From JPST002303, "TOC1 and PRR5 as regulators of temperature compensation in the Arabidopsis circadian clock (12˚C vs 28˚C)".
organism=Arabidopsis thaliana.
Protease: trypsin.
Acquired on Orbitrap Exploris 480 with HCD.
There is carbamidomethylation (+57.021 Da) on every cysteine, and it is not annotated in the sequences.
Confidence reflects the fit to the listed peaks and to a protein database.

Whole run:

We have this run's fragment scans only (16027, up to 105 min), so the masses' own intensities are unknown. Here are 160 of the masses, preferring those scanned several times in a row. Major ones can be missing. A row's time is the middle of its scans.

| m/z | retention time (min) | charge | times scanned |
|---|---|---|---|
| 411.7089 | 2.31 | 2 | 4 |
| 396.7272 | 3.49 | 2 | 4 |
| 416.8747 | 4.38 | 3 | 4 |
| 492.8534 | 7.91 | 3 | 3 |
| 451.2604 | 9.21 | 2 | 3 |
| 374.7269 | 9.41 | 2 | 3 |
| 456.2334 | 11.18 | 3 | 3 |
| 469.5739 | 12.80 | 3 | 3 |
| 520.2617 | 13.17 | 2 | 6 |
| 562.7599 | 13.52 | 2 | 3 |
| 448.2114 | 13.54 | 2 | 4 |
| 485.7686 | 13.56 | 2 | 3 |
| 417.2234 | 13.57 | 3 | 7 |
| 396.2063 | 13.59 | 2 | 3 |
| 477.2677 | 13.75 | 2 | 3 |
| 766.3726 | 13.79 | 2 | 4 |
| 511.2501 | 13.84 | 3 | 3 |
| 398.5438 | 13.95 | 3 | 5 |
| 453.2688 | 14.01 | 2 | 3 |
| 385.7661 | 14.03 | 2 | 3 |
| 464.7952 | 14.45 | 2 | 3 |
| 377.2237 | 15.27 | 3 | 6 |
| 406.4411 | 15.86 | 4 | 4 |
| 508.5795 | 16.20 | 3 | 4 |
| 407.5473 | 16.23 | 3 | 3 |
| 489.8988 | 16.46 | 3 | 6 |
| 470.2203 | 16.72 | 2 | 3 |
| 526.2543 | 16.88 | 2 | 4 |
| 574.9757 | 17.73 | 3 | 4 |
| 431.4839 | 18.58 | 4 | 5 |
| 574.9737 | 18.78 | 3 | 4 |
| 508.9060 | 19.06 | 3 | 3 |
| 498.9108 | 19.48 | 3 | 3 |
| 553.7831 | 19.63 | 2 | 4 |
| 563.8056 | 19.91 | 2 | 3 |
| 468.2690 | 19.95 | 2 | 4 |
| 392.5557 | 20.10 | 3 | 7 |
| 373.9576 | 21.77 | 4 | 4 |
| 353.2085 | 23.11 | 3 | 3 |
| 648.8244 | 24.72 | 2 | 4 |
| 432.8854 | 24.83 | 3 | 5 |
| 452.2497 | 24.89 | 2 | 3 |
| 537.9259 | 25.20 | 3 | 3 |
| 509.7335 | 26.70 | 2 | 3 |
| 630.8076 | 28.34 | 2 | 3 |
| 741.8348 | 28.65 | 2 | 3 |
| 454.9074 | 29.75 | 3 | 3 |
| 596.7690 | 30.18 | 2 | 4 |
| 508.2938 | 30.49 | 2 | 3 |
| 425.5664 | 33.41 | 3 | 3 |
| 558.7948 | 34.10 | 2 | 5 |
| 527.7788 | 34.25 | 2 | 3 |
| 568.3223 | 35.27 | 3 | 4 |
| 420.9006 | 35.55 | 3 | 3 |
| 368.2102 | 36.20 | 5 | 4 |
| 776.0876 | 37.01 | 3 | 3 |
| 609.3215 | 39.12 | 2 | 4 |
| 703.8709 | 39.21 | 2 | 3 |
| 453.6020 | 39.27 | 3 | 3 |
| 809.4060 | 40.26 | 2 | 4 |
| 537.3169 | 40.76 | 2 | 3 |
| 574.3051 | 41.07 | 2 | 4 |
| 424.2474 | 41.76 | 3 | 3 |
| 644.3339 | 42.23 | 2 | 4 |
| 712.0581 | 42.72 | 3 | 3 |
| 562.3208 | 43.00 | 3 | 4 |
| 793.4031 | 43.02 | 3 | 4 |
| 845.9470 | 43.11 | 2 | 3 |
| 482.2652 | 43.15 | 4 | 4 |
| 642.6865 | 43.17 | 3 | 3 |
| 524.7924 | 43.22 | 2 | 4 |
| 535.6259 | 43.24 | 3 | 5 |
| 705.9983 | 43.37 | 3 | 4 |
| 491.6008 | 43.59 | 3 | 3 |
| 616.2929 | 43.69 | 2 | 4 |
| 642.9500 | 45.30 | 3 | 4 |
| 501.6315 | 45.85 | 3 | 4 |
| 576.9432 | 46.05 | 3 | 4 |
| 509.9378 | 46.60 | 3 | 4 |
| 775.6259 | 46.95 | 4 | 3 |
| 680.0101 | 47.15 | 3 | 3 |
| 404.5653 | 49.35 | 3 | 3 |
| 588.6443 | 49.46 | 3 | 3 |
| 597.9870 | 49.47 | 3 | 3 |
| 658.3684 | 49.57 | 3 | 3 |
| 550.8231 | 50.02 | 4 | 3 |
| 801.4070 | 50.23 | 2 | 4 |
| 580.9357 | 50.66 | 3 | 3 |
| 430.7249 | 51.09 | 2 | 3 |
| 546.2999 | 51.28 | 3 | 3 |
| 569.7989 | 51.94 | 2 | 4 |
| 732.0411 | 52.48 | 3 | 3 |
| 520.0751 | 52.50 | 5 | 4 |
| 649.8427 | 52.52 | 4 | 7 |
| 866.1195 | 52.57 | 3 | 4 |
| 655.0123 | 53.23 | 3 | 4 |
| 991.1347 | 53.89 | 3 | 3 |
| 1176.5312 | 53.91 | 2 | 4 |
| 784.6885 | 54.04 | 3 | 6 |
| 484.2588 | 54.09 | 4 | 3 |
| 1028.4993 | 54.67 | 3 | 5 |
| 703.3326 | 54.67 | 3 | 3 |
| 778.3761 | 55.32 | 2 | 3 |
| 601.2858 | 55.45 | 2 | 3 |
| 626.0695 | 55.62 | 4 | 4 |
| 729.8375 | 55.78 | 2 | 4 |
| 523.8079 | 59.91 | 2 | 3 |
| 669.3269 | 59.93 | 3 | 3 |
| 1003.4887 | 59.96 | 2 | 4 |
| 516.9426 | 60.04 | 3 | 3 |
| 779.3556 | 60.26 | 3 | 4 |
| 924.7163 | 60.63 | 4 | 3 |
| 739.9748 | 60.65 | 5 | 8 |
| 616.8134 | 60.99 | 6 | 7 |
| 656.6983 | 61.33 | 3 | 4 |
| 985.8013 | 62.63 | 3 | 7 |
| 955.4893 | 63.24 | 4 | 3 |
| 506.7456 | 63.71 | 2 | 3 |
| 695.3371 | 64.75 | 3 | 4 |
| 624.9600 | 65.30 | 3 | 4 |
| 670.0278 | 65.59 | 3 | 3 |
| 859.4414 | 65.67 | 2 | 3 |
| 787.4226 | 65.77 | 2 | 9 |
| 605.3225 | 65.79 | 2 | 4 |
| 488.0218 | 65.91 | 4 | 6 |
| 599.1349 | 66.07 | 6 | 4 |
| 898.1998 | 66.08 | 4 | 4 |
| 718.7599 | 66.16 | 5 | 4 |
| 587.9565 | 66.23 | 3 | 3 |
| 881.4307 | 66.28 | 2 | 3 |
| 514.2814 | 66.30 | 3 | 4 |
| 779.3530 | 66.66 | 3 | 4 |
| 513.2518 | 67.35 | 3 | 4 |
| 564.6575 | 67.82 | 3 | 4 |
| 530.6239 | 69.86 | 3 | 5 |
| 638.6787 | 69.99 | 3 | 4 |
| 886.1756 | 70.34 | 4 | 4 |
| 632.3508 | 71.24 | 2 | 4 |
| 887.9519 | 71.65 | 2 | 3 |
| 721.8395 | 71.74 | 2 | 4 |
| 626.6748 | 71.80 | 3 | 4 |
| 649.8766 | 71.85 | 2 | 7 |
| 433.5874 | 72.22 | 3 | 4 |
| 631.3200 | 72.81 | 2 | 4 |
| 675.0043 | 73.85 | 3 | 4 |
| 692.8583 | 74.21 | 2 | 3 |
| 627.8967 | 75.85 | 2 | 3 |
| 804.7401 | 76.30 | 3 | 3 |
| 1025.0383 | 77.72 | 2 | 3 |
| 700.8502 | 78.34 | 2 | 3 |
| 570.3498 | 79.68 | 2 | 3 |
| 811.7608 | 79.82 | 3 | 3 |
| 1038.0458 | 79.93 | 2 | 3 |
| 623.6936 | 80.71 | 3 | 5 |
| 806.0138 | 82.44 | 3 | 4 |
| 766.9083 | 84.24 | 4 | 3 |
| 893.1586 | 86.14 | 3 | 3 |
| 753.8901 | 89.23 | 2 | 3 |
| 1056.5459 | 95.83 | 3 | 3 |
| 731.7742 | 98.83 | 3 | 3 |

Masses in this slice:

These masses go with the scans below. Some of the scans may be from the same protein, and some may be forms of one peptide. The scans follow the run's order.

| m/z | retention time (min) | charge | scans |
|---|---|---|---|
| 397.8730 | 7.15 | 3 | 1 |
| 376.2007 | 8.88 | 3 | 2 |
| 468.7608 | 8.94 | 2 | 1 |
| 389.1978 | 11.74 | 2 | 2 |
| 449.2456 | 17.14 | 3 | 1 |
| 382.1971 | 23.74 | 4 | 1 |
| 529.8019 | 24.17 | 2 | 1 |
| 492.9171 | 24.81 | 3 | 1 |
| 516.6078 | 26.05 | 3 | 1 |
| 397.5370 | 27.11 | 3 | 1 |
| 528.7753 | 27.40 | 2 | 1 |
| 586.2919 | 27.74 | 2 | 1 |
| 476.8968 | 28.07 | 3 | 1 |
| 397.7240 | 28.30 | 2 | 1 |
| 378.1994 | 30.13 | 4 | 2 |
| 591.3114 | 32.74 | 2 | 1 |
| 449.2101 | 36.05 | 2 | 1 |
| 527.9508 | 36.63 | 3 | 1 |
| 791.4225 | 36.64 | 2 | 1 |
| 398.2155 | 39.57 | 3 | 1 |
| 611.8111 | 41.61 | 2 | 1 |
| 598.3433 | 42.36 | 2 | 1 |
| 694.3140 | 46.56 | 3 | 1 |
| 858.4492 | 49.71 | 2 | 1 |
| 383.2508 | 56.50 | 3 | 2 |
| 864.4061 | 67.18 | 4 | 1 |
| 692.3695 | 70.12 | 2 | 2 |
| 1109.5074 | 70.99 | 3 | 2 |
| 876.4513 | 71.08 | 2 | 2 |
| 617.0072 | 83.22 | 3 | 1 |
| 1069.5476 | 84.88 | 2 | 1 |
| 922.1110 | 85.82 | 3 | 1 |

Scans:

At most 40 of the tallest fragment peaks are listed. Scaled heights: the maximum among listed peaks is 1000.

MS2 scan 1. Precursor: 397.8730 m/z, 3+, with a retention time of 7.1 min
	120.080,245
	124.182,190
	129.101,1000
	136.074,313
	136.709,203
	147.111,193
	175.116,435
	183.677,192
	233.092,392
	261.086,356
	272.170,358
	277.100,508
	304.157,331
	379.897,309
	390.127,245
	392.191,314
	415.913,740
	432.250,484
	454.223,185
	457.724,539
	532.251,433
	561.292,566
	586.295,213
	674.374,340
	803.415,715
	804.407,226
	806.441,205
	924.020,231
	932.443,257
Fragment ions: 175.116 = y1 +R, 304.157 = y2 +E, 432.250 = y3 +K, 561.292 = y4 +E, 674.374 = y5 +L, 803.415 = y6 +E, 532.251 = y8^2 +ME, 457.724 = y7-H2O^2, 392.191 = parent-NH3^3, 390.127 = int(MEE)
ID: KMEELEKER, 99%
From: Trihelix transcription factor GT-3b (GT-3B, O80450)

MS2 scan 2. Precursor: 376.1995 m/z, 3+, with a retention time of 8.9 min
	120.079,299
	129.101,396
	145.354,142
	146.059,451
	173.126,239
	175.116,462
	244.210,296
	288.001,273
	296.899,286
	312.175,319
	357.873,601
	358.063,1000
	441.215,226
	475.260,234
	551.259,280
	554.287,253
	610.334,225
Fragment ions: 175.116 = y1 +R, 312.175 = y2 +H, 441.215 = y3 +E
ID: KIDSELEHR, 90%
From: Eukaryotic translation initiation factor 4B2 (EIF4B2, Q9SAD7)

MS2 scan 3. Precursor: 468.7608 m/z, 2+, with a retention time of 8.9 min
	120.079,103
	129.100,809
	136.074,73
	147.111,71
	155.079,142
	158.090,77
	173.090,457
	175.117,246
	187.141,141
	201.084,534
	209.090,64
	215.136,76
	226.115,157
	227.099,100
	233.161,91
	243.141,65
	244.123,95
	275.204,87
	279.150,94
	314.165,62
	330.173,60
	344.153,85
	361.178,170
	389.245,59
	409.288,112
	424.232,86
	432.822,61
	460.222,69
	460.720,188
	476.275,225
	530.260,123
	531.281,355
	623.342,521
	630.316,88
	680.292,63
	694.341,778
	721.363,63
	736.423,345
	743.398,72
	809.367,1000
Fragment ions: 147.111 = y1 +K, 275.204 = y2 +K, 389.245 = y3 +N, 476.275 = y4 +S, 623.342 = y5 +F, 736.423 = y6 +I, 201.084 = b2 +AE, 314.165 = b3 +I, 129.100 = y1-H2O, 424.232 = y7-H2O^2, 173.090 = a2, 330.173 = int(SNK), 120.079 = Imm-F
ID: AEIFSNKK, 99%
From: Glutamine synthetase, chloroplastic/mitochondrial (GLN2, Q43127)
Another precursor seems to contribute: KDYGIGER (2+, m/z 469.24): 175.117 = y1, 244.123 = b2, 361.178 = y3, 531.281 = y5, 694.341 = y6, 809.367 = y7

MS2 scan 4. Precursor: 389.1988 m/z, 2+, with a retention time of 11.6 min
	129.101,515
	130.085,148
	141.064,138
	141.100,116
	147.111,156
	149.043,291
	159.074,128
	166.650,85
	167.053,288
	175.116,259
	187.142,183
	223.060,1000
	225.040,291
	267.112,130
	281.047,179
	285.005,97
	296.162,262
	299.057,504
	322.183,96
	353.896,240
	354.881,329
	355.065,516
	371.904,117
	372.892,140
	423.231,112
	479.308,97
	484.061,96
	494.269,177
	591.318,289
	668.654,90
Fragment ions: 175.116 = y1 +R, 322.183 = y2 +F, 423.231 = y3 +T, 494.269 = y4 +A, 591.318 = y5 +P, 296.162 = y5^2, 159.074 = a2
ID: GEPATFR, 99%
From: MD-2-related lipid recognition domain-containing protein / ML domain-containing protein (At3g11780, F4J7G5)

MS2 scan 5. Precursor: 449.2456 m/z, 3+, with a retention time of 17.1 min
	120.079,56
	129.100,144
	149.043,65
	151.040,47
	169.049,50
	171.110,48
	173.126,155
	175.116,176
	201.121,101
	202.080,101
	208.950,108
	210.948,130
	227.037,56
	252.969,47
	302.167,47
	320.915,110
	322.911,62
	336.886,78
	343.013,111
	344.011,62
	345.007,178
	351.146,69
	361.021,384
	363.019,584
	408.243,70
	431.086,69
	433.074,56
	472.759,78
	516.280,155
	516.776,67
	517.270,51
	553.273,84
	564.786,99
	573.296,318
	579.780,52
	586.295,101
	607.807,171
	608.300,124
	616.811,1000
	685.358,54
Fragment ions: 175.116 = y1 +R, 302.167 = y5^2, 408.243 = y7^2 +IV, 472.759 = y8^2 +E, 516.280 = y9^2 +S, 573.296 = y10^2 +N, 616.811 = y11^2 +S, 201.121 = b2 +IS, 586.295 = b11^2, 685.358 = y6-NH3, 564.786 = y10-NH3^2, 607.807 = y11-H2O^2, 608.300 = y11-NH3^2, 173.126 = a2, 202.080 = int(SN)
ID: ISNSEIVSQGRR, 99%
From: Mitochondrial import receptor subunit TOM9-2 (TOM9-2, Q9FNC9)

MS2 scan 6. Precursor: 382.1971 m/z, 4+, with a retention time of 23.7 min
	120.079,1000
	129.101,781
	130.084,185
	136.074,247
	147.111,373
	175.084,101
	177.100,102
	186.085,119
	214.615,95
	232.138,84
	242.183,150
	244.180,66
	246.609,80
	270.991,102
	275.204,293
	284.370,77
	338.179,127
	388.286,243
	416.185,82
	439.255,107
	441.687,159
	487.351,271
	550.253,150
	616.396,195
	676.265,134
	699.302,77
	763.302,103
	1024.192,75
Fragment ions: 147.111 = y1 +K, 275.204 = y2 +K, 388.286 = y3 +I, 487.351 = y4 +V, 244.180 = y4^2, 616.396 = y5 +E, 439.255 = y8^2 +GGF, 129.101 = y1-H2O, 130.084 = y1-NH3, 242.183 = int(IK), 120.079 = Imm-F
ID: SM[Oxidation]REEGGFEVIKK, 99%
From: Glutamine synthetase, chloroplastic/mitochondrial (GLN2, Q43127)

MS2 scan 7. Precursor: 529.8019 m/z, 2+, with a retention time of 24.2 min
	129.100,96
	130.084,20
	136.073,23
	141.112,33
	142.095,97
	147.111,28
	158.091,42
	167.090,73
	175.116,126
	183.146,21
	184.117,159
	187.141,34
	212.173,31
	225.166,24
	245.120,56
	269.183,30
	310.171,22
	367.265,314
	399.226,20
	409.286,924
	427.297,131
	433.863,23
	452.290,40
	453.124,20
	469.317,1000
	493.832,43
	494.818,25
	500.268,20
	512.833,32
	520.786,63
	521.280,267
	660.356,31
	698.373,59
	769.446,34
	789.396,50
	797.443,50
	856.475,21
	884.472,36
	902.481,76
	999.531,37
Fragment ions: 175.116 = y1 +R, 660.356 = y6, 789.396 = y7 +E, 902.481 = y8 +L, 698.373 = b6, 797.443 = b7 +V, 399.226 = b7^2, 884.472 = b8 +S, 158.091 = y1-NH3, 245.120 = y2-NH3, 769.446 = a7, 856.475 = a8, 520.786 = parent-H2O^2, 521.280 = parent-NH3^2
ID: RLEELGVSR, 99%
From: (S)-ureidoglycine aminohydrolase cupin domain-containing protein (Q8LCZ1)

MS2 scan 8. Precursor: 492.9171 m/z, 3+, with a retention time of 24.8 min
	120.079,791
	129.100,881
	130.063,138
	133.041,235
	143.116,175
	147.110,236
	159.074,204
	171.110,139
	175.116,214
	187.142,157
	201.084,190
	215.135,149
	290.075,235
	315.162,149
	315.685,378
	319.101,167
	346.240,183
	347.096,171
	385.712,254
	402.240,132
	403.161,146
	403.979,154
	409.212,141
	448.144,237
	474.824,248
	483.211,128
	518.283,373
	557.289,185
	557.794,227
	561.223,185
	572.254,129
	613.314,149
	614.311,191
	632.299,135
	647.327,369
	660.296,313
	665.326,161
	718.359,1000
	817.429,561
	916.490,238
Fragment ions: 147.110 = y1 +K, 346.240 = y3 +KA, 518.283 = y5 +GD, 647.327 = y6 +E, 718.359 = y7 +A, 817.429 = y8 +V, 409.212 = y8^2, 916.490 = y9 +V, 159.074 = b2 +TG, 319.101 = b3 +C, 448.144 = b4 +E, 561.223 = b5 +I, 660.296 = b6 +V, 129.100 = y1-H2O, 315.162 = y6-H2O^2, 632.299 = a6, 347.096 = int(GCE), 403.161 = int(CEI), 133.041 = Imm-C(cam)
ID: TGCEIVVAEGDKAK, 99%
From: Cell division protein FtsY homolog, chloroplastic (CPFTSY, O80842)

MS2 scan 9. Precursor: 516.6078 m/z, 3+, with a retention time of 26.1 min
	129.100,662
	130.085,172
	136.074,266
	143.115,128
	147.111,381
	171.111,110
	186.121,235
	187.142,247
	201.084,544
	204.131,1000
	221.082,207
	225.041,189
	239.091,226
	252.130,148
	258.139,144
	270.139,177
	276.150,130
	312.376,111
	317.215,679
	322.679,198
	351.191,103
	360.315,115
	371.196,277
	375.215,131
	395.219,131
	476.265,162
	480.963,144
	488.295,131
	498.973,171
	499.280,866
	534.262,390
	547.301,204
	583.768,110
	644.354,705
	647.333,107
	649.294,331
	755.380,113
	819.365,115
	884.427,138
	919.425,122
Fragment ions: 147.111 = y1 +K, 276.150 = y2 +E, 375.215 = y3 +V, 476.265 = y4 +T, 547.301 = y5 +A, 644.354 = y6 +P, 322.679 = y6^2, 371.196 = b3 +NKQ, 534.262 = b4 +Y, 647.333 = b5 +I, 129.100 = y1-H2O, 130.085 = y1-NH3, 258.139 = y2-H2O, 755.380 = y7-H2O, 884.427 = y8-NH3, 252.130 = int(PAT-H2O), 270.139 = int(PAT), 136.074 = Imm-Y
ID: NKQYIQEPATVEK, 99%
From: Mitochondrial ATP synthase subunit G protein (C24_LOCUS19633, A0A5S9XWZ1)

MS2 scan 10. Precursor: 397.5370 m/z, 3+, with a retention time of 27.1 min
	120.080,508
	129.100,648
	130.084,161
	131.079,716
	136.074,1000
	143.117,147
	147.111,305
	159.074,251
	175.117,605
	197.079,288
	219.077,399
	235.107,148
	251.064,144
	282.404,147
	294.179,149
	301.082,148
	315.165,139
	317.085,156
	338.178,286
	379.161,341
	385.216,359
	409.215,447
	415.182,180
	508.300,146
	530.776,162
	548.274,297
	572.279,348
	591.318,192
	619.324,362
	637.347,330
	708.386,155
Fragment ions: 175.117 = y1 +R, 338.178 = y2 +Y, 409.215 = y3 +A, 572.279 = y4 +Y, 385.216 = b3 +IRD, 548.274 = b4 +Y, 619.324 = b5 +A, 591.318 = a5, 136.074 = Imm-Y
ID: IRDYAYAYR, 99%
From: Fatty acid amide hydrolase (FAAH, Q7XJJ7)

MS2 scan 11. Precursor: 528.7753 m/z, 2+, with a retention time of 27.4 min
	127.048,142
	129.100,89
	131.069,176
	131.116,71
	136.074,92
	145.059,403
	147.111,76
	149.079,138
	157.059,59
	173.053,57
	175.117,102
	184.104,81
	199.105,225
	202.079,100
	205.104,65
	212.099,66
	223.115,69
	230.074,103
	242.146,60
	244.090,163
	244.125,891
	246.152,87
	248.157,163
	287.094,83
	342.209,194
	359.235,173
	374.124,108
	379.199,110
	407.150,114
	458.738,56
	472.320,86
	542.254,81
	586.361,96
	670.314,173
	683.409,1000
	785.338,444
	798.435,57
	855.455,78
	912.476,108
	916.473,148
Fragment ions: 175.117 = y1 +R, 246.152 = y2 +A, 359.235 = y3 +L, 472.320 = y4 +I, 586.361 = y5 +N, 683.409 = y6 +P, 342.209 = y6^2, 798.435 = y7 +D, 855.455 = y8 +G, 912.476 = y9 +G, 145.059 = b2 +SG, 202.079 = b3 +G, 374.124 = b5 +GD, 127.048 = b2-H2O, 173.053 = int(GD), 184.104 = int(PN-CO), 212.099 = int(PN), 230.074 = int(GGD), 287.094 = int(GGGD)
ID: SGGGDPNILAR, 99%
From: Mitochondrial import receptor subunit TOM9-2 (TOM9-2, Q9FNC9)

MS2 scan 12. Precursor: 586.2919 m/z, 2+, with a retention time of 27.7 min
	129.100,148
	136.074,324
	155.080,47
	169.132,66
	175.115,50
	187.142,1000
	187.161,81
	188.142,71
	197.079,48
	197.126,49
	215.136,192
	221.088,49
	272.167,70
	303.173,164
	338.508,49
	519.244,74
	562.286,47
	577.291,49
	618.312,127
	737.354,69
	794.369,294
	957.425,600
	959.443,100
Fragment ions: 175.115 = y1 +R, 272.167 = y2 +P, 737.354 = y6, 794.369 = y7 +G, 957.425 = y8 +Y, 215.136 = b2 +TI, 519.244 = y4-NH3, 197.126 = b2-H2O, 187.142 = a2, 221.088 = int(YG), 136.074 = Imm-Y
ID: TIYGSNTYPR, 90%
From: Calcium-transporting ATPase 8, plasma membrane-type (ACA8, Q9LF79)

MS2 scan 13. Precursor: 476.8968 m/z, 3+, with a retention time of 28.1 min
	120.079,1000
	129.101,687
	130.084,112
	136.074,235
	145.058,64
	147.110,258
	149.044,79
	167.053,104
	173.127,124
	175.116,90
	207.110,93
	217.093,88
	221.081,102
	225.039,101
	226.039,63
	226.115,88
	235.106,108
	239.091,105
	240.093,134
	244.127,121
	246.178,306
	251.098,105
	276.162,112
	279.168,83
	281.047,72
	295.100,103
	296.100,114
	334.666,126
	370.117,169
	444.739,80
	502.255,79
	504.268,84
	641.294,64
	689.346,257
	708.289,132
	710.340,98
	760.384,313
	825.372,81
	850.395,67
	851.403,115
Fragment ions: 175.116 = y1 +R, 276.162 = y2 +T, 504.268 = y4 +VE, 689.346 = y6 +GQ, 760.384 = y7 +A, 444.739 = y8^2 +K, 502.255 = y9^2 +D, 641.294 = y11^2 +DY, 244.127 = y4-NH3^2, 235.106 = a2, 120.079 = Imm-F, 136.074 = Imm-Y
ID: FDYDKAGQVETR, 99%
From: Jacalin-related lectin 11 (JAL11, Q5XF82)

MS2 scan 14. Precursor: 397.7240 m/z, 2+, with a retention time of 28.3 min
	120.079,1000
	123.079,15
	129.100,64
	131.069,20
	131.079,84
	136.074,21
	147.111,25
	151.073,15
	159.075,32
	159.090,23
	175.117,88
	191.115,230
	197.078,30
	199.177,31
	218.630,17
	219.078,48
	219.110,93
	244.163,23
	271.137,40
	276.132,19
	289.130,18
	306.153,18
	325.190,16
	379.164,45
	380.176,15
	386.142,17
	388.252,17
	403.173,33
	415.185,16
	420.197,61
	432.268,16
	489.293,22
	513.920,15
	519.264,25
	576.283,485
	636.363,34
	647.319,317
Fragment ions: 147.111 = y1 +K, 388.252 = y4 +LGA, 489.293 = y5 +T, 636.363 = y6 +F, 159.075 = b2 +SA, 129.100 = y1-H2O, 131.079 = a2, 120.079 = Imm-F
ID: SAFTLGAK, 98%
From: Uncharacterized protein F15G16.80 (F15G16.80, Q9M369)
Another precursor seems to contribute: FAGVNMR (2+, m/z 397.70): 175.117 = y1, 219.110 = b2, 276.132 = b3, 306.153 = y2, 420.197 = y3, 519.264 = y4, 576.283 = y5, 647.319 = y6

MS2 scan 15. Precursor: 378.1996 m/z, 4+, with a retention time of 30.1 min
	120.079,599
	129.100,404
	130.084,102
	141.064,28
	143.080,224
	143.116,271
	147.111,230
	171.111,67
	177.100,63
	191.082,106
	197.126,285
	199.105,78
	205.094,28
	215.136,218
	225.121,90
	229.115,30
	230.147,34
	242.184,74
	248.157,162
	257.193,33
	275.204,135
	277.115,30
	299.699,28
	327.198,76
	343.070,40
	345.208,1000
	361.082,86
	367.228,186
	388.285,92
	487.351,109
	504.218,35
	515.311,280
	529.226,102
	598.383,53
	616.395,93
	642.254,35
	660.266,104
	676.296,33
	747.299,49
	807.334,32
Against scan 6, this peptide measures about 15.99 Da lighter. Shared peaks include scan 6's y1, y2, y3, y4 and y5.
Fragment ions: 147.111 = y1 +K, 275.204 = y2 +K, 388.285 = y3 +I, 487.351 = y4 +V, 616.395 = y5 +E, 504.218 = b4, 747.299 = b7 +EGG, 129.100 = y1-H2O, 130.084 = y1-NH3, 257.193 = y2-H2O, 598.383 = y5-H2O, 299.699 = y5-H2O^2, 191.082 = a2, 120.079 = Imm-F
ID: SMREEGGFEVIKK, 99%
From: Glutamine synthetase, chloroplastic/mitochondrial (GLN2, Q43127)

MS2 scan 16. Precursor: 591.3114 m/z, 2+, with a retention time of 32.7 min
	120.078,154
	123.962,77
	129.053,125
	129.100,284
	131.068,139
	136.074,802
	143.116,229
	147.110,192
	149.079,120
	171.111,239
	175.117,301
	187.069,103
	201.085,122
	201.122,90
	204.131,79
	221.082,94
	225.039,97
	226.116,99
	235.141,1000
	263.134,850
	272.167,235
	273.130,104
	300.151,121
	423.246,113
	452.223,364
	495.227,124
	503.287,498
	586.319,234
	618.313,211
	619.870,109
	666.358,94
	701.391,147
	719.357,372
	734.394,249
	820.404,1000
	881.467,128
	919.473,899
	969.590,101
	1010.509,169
Fragment ions: 175.117 = y1 +R, 503.287 = y5, 618.313 = y6 +D, 719.357 = y7 +T, 820.404 = y8 +T, 919.473 = y9 +V, 263.134 = b2 +VY, 235.141 = a2, 201.122 = int(VT), 136.074 = Imm-Y
ID: VYVTTDGSAIR, 99%
From: Jacalin-related lectin 11 (JAL11, Q5XF82)

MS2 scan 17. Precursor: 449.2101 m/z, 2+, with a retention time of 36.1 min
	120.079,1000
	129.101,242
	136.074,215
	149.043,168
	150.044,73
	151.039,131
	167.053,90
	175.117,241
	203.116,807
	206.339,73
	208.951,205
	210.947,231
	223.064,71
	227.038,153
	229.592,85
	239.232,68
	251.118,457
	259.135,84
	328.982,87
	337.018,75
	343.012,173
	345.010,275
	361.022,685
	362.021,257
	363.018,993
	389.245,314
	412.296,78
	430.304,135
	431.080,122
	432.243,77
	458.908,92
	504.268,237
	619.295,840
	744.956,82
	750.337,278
Fragment ions: 175.117 = y1 +R, 389.245 = y3 +IT, 504.268 = y4 +D, 619.295 = y5 +D, 750.337 = y6 +M, 259.135 = y2-NH3, 251.118 = a2, 120.079 = Imm-F
ID: FMDDITR, 99%
From: hypothetical protein (AT9943_LOCUS19749, A0A7G2FG86)

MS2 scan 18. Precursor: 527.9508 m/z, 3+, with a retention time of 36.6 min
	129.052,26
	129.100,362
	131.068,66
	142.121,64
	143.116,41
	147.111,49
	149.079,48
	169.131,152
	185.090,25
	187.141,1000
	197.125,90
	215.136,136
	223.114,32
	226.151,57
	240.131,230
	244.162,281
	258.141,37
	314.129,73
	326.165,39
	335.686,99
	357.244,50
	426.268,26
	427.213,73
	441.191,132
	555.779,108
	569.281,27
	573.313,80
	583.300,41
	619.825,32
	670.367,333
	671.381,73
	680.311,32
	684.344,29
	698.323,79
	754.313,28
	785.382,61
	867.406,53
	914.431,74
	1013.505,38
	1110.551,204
Fragment ions: 147.111 = y1 +K, 244.162 = y2 +P, 357.244 = y3 +L, 573.313 = y5 +SE, 670.367 = y6 +P, 335.686 = y6^2, 914.431 = y8 +ED, 1013.505 = y9 +V, 1110.551 = y10 +P, 555.779 = y10^2, 619.825 = y11^2 +K, 684.344 = y12^2 +E, 215.136 = b2 +TI, 129.100 = y1-H2O, 226.151 = y2-H2O, 197.125 = b2-H2O, 326.165 = b3-H2O, 187.141 = a2, 185.090 = int(PS), 240.131 = int(EK-H2O), 258.141 = int(EK), 314.129 = int(PSE), 427.213 = int(PSEL), 441.191 = int(PVED)
ID: TIEKPVEDPSELPK, 99%
From: Glutamine synthetase, chloroplastic/mitochondrial (GLN2, Q43127)

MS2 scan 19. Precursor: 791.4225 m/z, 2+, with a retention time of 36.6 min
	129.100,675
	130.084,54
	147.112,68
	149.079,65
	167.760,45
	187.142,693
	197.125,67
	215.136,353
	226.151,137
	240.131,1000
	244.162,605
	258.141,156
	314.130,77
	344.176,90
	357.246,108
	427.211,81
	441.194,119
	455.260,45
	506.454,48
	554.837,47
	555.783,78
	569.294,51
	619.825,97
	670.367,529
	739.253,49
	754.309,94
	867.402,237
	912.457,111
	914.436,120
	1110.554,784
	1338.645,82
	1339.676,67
Same neutral mass as scan 18, in a different charge state and at about the same time. The peaks in common include that scan's y1, y2, y3, y6, y8, y10, y10^2 and y11^2.
Fragment ions: 147.112 = y1 +K, 244.162 = y2 +P, 357.246 = y3 +L, 670.367 = y6 +PSE, 914.436 = y8 +ED, 1110.554 = y10 +PV, 555.783 = y10^2, 619.825 = y11^2 +K, 215.136 = b2 +TI, 344.176 = b3 +E, 912.457 = b8, 1338.645 = b12, 129.100 = y1-H2O, 130.084 = y1-NH3, 226.151 = y2-H2O, 197.125 = b2-H2O, 187.142 = a2, 240.131 = int(EK-H2O), 258.141 = int(EK), 314.130 = int(PSE), 427.211 = int(PSEL), 441.194 = int(PVED)
ID: TIEKPVEDPSELPK, 99%
From: Glutamine synthetase, chloroplastic/mitochondrial (GLN2, Q43127)

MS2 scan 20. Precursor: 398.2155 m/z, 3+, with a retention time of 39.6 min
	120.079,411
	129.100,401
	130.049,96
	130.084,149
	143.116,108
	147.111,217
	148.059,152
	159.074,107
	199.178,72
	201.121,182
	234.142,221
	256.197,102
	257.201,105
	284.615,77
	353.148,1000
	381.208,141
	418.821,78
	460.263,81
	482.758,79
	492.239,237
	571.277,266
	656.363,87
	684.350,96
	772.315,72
Fragment ions: 147.111 = y1 +K, 234.142 = y2 +S, 381.208 = y3 +F, 482.758 = y8^2, 571.277 = b5, 129.100 = y1-H2O, 130.084 = y1-NH3, 492.239 = y4-NH3, 201.121 = a2, 120.079 = Imm-F
ID: DLREGLQFSK, 99%
From: Protein MET1, chloroplastic (MET1, Q94BS2)

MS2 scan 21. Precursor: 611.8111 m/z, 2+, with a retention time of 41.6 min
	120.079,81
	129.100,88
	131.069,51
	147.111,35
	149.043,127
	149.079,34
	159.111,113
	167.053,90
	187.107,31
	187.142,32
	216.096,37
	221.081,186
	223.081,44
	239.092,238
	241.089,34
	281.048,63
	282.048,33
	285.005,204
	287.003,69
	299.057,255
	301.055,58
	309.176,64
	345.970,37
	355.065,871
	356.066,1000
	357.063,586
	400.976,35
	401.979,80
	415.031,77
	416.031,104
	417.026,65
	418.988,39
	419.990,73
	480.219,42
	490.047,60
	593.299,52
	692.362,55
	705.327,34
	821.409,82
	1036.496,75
Fragment ions: 480.219 = y4, 593.299 = y5 +I, 692.362 = y6 +V, 821.409 = y7 +E, 1036.496 = y9 +SQ, 187.107 = b2 +SV, 159.111 = a2
ID: SVSQEVISSMR, 90%
From: Myosin-6 (XI-2, Q9LKB9) (or a close relative)

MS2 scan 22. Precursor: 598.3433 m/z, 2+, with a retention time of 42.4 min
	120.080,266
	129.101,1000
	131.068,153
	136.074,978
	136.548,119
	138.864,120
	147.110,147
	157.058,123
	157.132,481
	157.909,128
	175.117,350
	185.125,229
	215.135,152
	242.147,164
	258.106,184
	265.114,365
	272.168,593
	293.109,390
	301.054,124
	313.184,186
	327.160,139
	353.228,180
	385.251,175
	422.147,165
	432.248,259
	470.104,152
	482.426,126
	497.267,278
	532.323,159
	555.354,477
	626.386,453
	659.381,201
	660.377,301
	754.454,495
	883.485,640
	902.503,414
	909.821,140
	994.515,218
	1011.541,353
Fragment ions: 175.117 = y1 +R, 272.168 = y2 +P, 385.251 = y3 +I, 555.354 = y5 +GL, 626.386 = y6 +A, 754.454 = y7 +Q, 883.485 = y8 +E, 1011.541 = y9 +Q, 185.125 = b2 +AL, 313.184 = b3 +Q, 994.515 = y9-NH3, 497.267 = y9-H2O^2, 157.132 = a2, 242.147 = int(AGL)
ID: ALQEQAGLIPR, 99%
From: At2g44200/F6E13.34 (At2g44200, O64855)

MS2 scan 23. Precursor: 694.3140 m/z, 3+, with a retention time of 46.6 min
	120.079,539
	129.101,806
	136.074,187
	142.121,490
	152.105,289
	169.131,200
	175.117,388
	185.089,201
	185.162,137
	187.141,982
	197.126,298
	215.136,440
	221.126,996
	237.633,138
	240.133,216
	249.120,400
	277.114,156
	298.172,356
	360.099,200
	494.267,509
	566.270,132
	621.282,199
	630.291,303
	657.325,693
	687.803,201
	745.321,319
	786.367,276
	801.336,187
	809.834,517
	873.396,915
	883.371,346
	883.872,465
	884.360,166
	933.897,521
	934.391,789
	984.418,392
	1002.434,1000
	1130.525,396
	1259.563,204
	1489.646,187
Fragment ions: 175.117 = y1 +R, 494.267 = y4 +GYV, 657.325 = y5 +Y, 786.367 = y6 +E, 873.396 = y7 +S, 1002.434 = y8 +E, 1130.525 = y9 +K, 1259.563 = y10 +E, 630.291 = y10^2, 687.803 = y11^2 +D, 1489.646 = y12 +D, 745.321 = y12^2, 809.834 = y13^2 +E, 883.371 = y14^2 +F, 933.897 = y15^2 +T, 984.418 = y16^2 +T, 215.136 = b2 +LT, 621.282 = y10-H2O^2, 801.336 = y13-NH3^2, 197.126 = b2-H2O, 298.172 = b3-H2O, 187.141 = a2, 221.126 = int(TF-CO), 249.120 = int(TF), 277.114 = int(FE), 360.099 = int(EDD), 120.079 = Imm-F, 136.074 = Imm-Y, 883.872 = y14^2 isotope, 934.391 = y15^2 isotope
ID: LTTFEDDEKESEYGYVR, 99%
From: V-type proton ATPase catalytic subunit A (VHA-A, O23654)

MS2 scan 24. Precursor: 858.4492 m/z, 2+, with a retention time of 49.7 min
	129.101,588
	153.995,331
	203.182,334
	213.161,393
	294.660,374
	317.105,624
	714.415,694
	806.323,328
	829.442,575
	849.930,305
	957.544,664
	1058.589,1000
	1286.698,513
Fragment ions: 714.415 = y6, 829.442 = y7 +D, 957.544 = y8 +K, 1058.589 = y9 +T, 1286.698 = y11 +DL, 317.105 = b3 +SDN, 849.930 = parent-NH3^2
ID: SDNIDLTKDNLALQR, 90%
From: Heat shock 70 kDa protein 9, mitochondrial (HSP70-9, Q8GUM2)

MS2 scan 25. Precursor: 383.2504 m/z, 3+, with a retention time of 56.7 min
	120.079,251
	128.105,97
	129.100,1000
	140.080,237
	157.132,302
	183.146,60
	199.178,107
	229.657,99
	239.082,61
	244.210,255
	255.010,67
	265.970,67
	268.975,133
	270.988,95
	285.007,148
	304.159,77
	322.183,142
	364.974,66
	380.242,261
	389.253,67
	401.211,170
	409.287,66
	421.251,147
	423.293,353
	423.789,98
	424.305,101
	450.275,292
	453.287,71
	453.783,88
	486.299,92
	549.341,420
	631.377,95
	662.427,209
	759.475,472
Fragment ions: 450.275 = y3 +FRK, 549.341 = y4 +V, 662.427 = y5 +L, 759.475 = y6 +P, 380.242 = y6^2, 389.253 = b3 +IKF, 486.299 = b4 +P, 129.100 = y1-H2O, 120.079 = Imm-F
ID: IKFPLVFRK, 99%
From: Large ribosomal subunit protein eL20y (RPL18AB, P51418) (or a close relative)

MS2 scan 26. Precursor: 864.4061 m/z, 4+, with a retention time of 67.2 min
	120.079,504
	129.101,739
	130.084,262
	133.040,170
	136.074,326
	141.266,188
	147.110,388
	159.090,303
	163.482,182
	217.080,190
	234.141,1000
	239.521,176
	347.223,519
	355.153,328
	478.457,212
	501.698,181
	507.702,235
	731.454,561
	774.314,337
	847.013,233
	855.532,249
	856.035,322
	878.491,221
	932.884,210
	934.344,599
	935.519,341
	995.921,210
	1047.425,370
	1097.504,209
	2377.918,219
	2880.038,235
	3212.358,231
Fragment ions: 147.110 = y1 +K, 234.141 = y2 +S, 347.223 = y3 +I, 731.454 = y7, 878.491 = y8 +M[Oxidation], 935.519 = y9 +G, 774.314 = b7, 934.344 = b8 +C, 1047.425 = b9 +L, 129.101 = y1-H2O, 130.084 = y1-NH3, 120.079 = Imm-F, 133.040 = Imm-C(cam)
ID: KEAENSDCLQGFQVCHSLGGGTGSGM[Oxidation]GTLLISK, 90%
From: Tubulin beta-4 chain (TUBB4, P24636)

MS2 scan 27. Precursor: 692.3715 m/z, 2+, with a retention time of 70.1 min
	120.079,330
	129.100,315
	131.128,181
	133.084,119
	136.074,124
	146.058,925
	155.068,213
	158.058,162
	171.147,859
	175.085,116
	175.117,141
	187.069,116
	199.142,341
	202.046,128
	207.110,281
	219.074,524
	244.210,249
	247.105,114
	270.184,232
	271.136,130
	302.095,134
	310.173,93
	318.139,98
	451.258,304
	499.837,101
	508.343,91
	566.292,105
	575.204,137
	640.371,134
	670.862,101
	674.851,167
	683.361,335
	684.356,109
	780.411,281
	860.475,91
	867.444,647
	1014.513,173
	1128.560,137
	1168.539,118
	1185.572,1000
Fragment ions: 175.117 = y1 +R, 451.258 = y3 +YL, 566.292 = y4 +D, 780.411 = y6 +TL, 867.444 = y7 +S, 1014.513 = y8 +F, 1128.560 = y9 +N, 1185.572 = y10 +G, 199.142 = b2 +VV, 1168.539 = y10-NH3, 171.147 = a2, 683.361 = parent-H2O^2, 271.136 = int(VGN), 120.079 = Imm-F, 136.074 = Imm-Y
ID: VVGNFSTLDYLR, 90%
From: At4g16450 (DL4250W, Q84W12)

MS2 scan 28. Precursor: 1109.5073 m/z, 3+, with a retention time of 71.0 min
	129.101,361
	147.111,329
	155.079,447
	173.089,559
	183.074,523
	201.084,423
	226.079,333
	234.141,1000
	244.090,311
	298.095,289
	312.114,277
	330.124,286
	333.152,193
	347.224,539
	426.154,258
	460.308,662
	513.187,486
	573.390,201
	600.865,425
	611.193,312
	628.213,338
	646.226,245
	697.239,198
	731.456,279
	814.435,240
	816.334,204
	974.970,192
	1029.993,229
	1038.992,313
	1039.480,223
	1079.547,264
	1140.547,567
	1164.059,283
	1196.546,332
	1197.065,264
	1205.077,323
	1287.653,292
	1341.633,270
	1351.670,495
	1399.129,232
Relative to scan 26, this peptide measures about 128.10 Da lighter. Recurring here: scan 26's y1, y2, y3 and y7. Moved by the same mass: that scan's b7 to 646.226 (b6 here).
Fragment ions: 147.111 = y1 +K, 234.141 = y2 +S, 347.224 = y3 +I, 460.308 = y4 +L, 573.390 = y5 +L, 731.456 = y7 +GT, 1351.670 = y15, 1140.547 = y23^2, 201.084 = b2 +EA, 330.124 = b3 +E, 646.226 = b6 +NSD, 129.101 = y1-H2O, 1029.993 = y21-NH3^2, 183.074 = b2-H2O, 312.114 = b3-H2O, 426.154 = b4-H2O, 513.187 = b5-H2O, 628.213 = b6-H2O, 173.089 = a2, 226.079 = int(EN-H2O), 244.090 = int(EN), 298.095 = int(CH), 333.152 = int(QGF)
ID: EAENSDCLQGFQVCHSLGGGTGSGM[Oxidation]GTLLISK, 90%
From: Tubulin beta-4 chain (TUBB4, P24636)

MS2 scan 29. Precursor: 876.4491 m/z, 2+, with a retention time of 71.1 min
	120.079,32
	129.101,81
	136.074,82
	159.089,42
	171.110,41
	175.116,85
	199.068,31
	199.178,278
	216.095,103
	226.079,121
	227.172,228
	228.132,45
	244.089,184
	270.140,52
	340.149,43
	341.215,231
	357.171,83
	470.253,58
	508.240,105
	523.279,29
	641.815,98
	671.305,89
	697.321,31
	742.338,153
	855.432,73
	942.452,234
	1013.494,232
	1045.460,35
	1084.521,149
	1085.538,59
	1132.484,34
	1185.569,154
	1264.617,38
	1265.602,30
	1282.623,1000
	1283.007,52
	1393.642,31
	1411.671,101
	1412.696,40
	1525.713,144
Fragment ions: 175.116 = y1 +R, 508.240 = y4 +GFE, 671.305 = y5 +Y, 742.338 = y6 +A, 855.432 = y7 +L, 942.452 = y8 +S, 1013.494 = y9 +A, 1084.521 = y10 +A, 1185.569 = y11 +T, 1282.623 = y12 +P, 641.815 = y12^2, 1411.671 = y13 +E, 1525.713 = y14 +N, 227.172 = b2 +II, 341.215 = b3 +N, 470.253 = b4 +E, 1264.617 = y12-H2O, 1265.602 = y12-NH3, 1393.642 = y13-H2O, 697.321 = y13-H2O^2, 199.178 = a2, 216.095 = int(NE-CO), 226.079 = int(NE-H2O), 228.132 = int(IN), 244.089 = int(NE), 270.140 = int(PTA), 357.171 = int(INE), 120.079 = Imm-F, 136.074 = Imm-Y
ID: IINEPTAASLAYGFER, 99%
From: Heat shock 70 kDa protein 7, chloroplastic (HSP70-7, Q9LTX9)

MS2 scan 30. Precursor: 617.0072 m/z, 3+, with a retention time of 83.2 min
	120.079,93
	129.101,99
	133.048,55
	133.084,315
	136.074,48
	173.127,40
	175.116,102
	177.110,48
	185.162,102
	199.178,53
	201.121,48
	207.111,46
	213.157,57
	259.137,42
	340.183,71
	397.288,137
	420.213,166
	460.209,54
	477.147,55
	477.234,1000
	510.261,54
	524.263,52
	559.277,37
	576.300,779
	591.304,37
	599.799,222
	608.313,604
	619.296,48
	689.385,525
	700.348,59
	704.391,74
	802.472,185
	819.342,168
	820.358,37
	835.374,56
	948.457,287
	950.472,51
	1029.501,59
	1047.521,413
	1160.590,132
Fragment ions: 175.116 = y1 +R, 420.213 = y4 +GST, 477.234 = y5 +G, 576.300 = y6 +V, 689.385 = y7 +L, 802.472 = y8 +I, 201.121 = b2 +LS, 591.304 = b5 +FKD, 704.391 = b6 +I, 948.457 = b8 +DE, 1047.521 = b9 +V, 524.263 = b9^2, 1160.590 = b10 +I, 259.137 = y2-NH3, 460.209 = y5-NH3, 559.277 = y6-NH3, 1029.501 = b9-H2O, 173.127 = a2, 185.162 = int(VI-CO), 213.157 = int(VI), 120.079 = Imm-F
ID: LSFKDIDEVILVGGSTR, 99%
From: Heat shock 70 kDa protein 7, chloroplastic (HSP70-7, Q9LTX9) (or a close relative)

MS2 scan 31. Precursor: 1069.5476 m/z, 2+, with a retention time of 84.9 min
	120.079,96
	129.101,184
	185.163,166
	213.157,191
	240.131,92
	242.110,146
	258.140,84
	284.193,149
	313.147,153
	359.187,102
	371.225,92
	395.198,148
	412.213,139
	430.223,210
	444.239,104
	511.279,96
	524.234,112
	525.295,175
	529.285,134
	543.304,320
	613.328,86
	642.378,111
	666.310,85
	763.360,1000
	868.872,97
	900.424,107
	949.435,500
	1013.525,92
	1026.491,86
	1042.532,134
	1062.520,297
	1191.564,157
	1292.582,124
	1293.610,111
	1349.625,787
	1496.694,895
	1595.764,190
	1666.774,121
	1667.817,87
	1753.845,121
Fragment ions: 395.198 = y3 +YGR, 524.234 = y4 +E, 666.310 = y6 +AA, 763.360 = y7 +P, 949.435 = y8 +W, 1062.520 = y9 +I, 1191.564 = y10 +E, 1349.625 = y12 +GT, 1496.694 = y13 +F, 1595.764 = y14 +V, 1666.774 = y15 +A, 1753.845 = y16 +S, 213.157 = b2 +VI, 284.193 = b3 +A, 543.304 = b6 +TSA, 642.378 = b7 +V, 525.295 = b6-H2O, 185.163 = a2, 240.131 = int(PAA), 258.140 = int(SAV), 359.187 = int(TSAV), 120.079 = Imm-F
ID: VIATSAVFGTEIWPAAEYGR, 99%
From: Protein MET1, chloroplastic (MET1, Q94BS2)

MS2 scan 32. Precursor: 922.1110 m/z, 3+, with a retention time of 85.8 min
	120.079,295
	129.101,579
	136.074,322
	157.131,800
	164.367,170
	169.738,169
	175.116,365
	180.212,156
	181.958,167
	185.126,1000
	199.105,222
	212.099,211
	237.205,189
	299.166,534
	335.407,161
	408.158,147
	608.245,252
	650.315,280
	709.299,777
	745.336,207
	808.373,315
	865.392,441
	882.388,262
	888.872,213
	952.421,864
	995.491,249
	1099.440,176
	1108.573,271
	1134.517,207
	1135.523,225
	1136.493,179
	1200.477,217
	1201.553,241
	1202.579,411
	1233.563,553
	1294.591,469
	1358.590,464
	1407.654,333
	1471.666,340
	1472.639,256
Fragment ions: 175.116 = y1 +R, 608.245 = y4 +CCL, 709.299 = y5 +T, 808.373 = y6 +V, 865.392 = y7 +G, 952.421 = y8 +S, 1099.440 = y9 +M[Oxidation], 1358.590 = y12 +SAT, 1471.666 = y13 +I, 1134.517 = y20^2, 1233.563 = y22^2 +PT, 185.126 = b2 +LA, 299.166 = b3 +N, 1407.654 = y13-CH4SO, 157.131 = a2, 199.105 = int(PT), 212.099 = int(NP), 120.079 = Imm-F
ID: LANPTFGDLNHLISATM[Oxidation]SGVTCCLR, 90%
From: Tubulin beta-4 chain (TUBB4, P24636) (or a close relative)

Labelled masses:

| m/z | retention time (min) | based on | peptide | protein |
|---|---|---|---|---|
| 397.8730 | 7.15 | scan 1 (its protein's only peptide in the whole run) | KMEELEKER | GT-3B (rests on one peptide) |
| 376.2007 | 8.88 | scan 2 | KIDSELEHR | EIF4B2 |
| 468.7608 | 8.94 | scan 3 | AEIFSNKK | GLN2 |
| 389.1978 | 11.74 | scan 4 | GEPATFR | MD-2-related lipid recognition domain-containing protein / ML domain-containing protein (F4J7G5) |
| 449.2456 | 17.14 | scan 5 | ISNSEIVSQGRR | TOM9-2 |
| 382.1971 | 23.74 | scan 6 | SM[Oxidation]REEGGFEVIKK | GLN2 |
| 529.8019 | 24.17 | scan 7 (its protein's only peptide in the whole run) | RLEELGVSR | (S)-ureidoglycine aminohydrolase cupin domain-containing protein (Q8LCZ1) (rests on one peptide) |
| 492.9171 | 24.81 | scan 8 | TGCEIVVAEGDKAK | CPFTSY |
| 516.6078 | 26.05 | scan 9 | NKQYIQEPATVEK | Mitochondrial ATP synthase subunit G protein (A0A5S9XWZ1) |
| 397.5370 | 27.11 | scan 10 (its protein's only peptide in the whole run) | IRDYAYAYR | FAAH (rests on one peptide) |
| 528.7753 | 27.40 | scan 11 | SGGGDPNILAR | TOM9-2 |
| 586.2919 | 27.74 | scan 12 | TIYGSNTYPR | ACA8 |
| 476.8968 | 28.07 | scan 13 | FDYDKAGQVETR | JAL11 |
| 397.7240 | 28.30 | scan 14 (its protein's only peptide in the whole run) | SAFTLGAK | F15G16.80 (rests on one peptide) |
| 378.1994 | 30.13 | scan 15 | SMREEGGFEVIKK | GLN2 |
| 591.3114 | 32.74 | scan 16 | VYVTTDGSAIR | JAL11 |
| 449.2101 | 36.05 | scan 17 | FMDDITR | hypothetical protein (A0A7G2FG86) |
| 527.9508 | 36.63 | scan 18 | TIEKPVEDPSELPK | GLN2 |
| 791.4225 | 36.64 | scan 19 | TIEKPVEDPSELPK | GLN2 |
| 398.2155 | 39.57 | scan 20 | DLREGLQFSK | MET1 |
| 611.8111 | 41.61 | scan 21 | SVSQEVISSMR | XI-2 (or a close relative) |
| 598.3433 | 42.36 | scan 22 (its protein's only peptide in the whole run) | ALQEQAGLIPR | At2g44200/F6E13.34 (O64855) (rests on one peptide) |
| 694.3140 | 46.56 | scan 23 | LTTFEDDEKESEYGYVR | VHA-A |
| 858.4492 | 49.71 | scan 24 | SDNIDLTKDNLALQR | HSP70-9 |
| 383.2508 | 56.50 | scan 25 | IKFPLVFRK | RPL18AB (or a close relative) |
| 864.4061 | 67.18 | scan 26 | KEAENSDCLQGFQVCHSLGGGTGSGM[Oxidation]GTLLISK | TUBB4 |
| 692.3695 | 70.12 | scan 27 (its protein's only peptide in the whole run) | VVGNFSTLDYLR | At4g16450 (Q84W12) (rests on one peptide) |
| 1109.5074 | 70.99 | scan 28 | EAENSDCLQGFQVCHSLGGGTGSGM[Oxidation]GTLLISK | TUBB4 |
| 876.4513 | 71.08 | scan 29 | IINEPTAASLAYGFER | HSP70-7 |
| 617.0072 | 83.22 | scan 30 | LSFKDIDEVILVGGSTR | HSP70-7 (or a close relative) |
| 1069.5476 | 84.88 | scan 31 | VIATSAVFGTEIWPAAEYGR | MET1 |
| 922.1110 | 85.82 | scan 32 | LANPTFGDLNHLISATM[Oxidation]SGVTCCLR | TUBB4 (or a close relative) |

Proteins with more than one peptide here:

- Scans 3, 6, 15, 18 and 19: 3 peptides of Glutamine synthetase, chloroplastic/mitochondrial (GLN2, Q43127). These scans cover residues 97-110, 169-176 and 314-326 of its 430 residues.
- Scans 5 and 11: 2 peptides of Mitochondrial import receptor subunit TOM9-2 (TOM9-2, Q9FNC9). These scans cover residues 11-33 of its 99 residues.
- Scans 13 and 16: 2 peptides of Jacalin-related lectin 11 (JAL11, Q5XF82). These scans cover residues 173-183 and 187-198 of its 444 residues.
- Scans 20 and 31: 2 peptides of Protein MET1, chloroplastic (MET1, Q94BS2). These scans cover residues 132-151 and 220-229 of its 335 residues.
- Scans 26, 28 and 32: 3 peptides of Tubulin beta-4 chain (TUBB4, P24636). These scans cover residues 122-154 and 217-241 of its 444 residues. 1 of the peptides could also come from a close relative.
- Scans 29 and 30: 2 peptides of Heat shock 70 kDa protein 7, chloroplastic (HSP70-7, Q9LTX9). These scans cover residues 244-259 and 400-416 of its 718 residues. 1 of the peptides could also come from a close relative.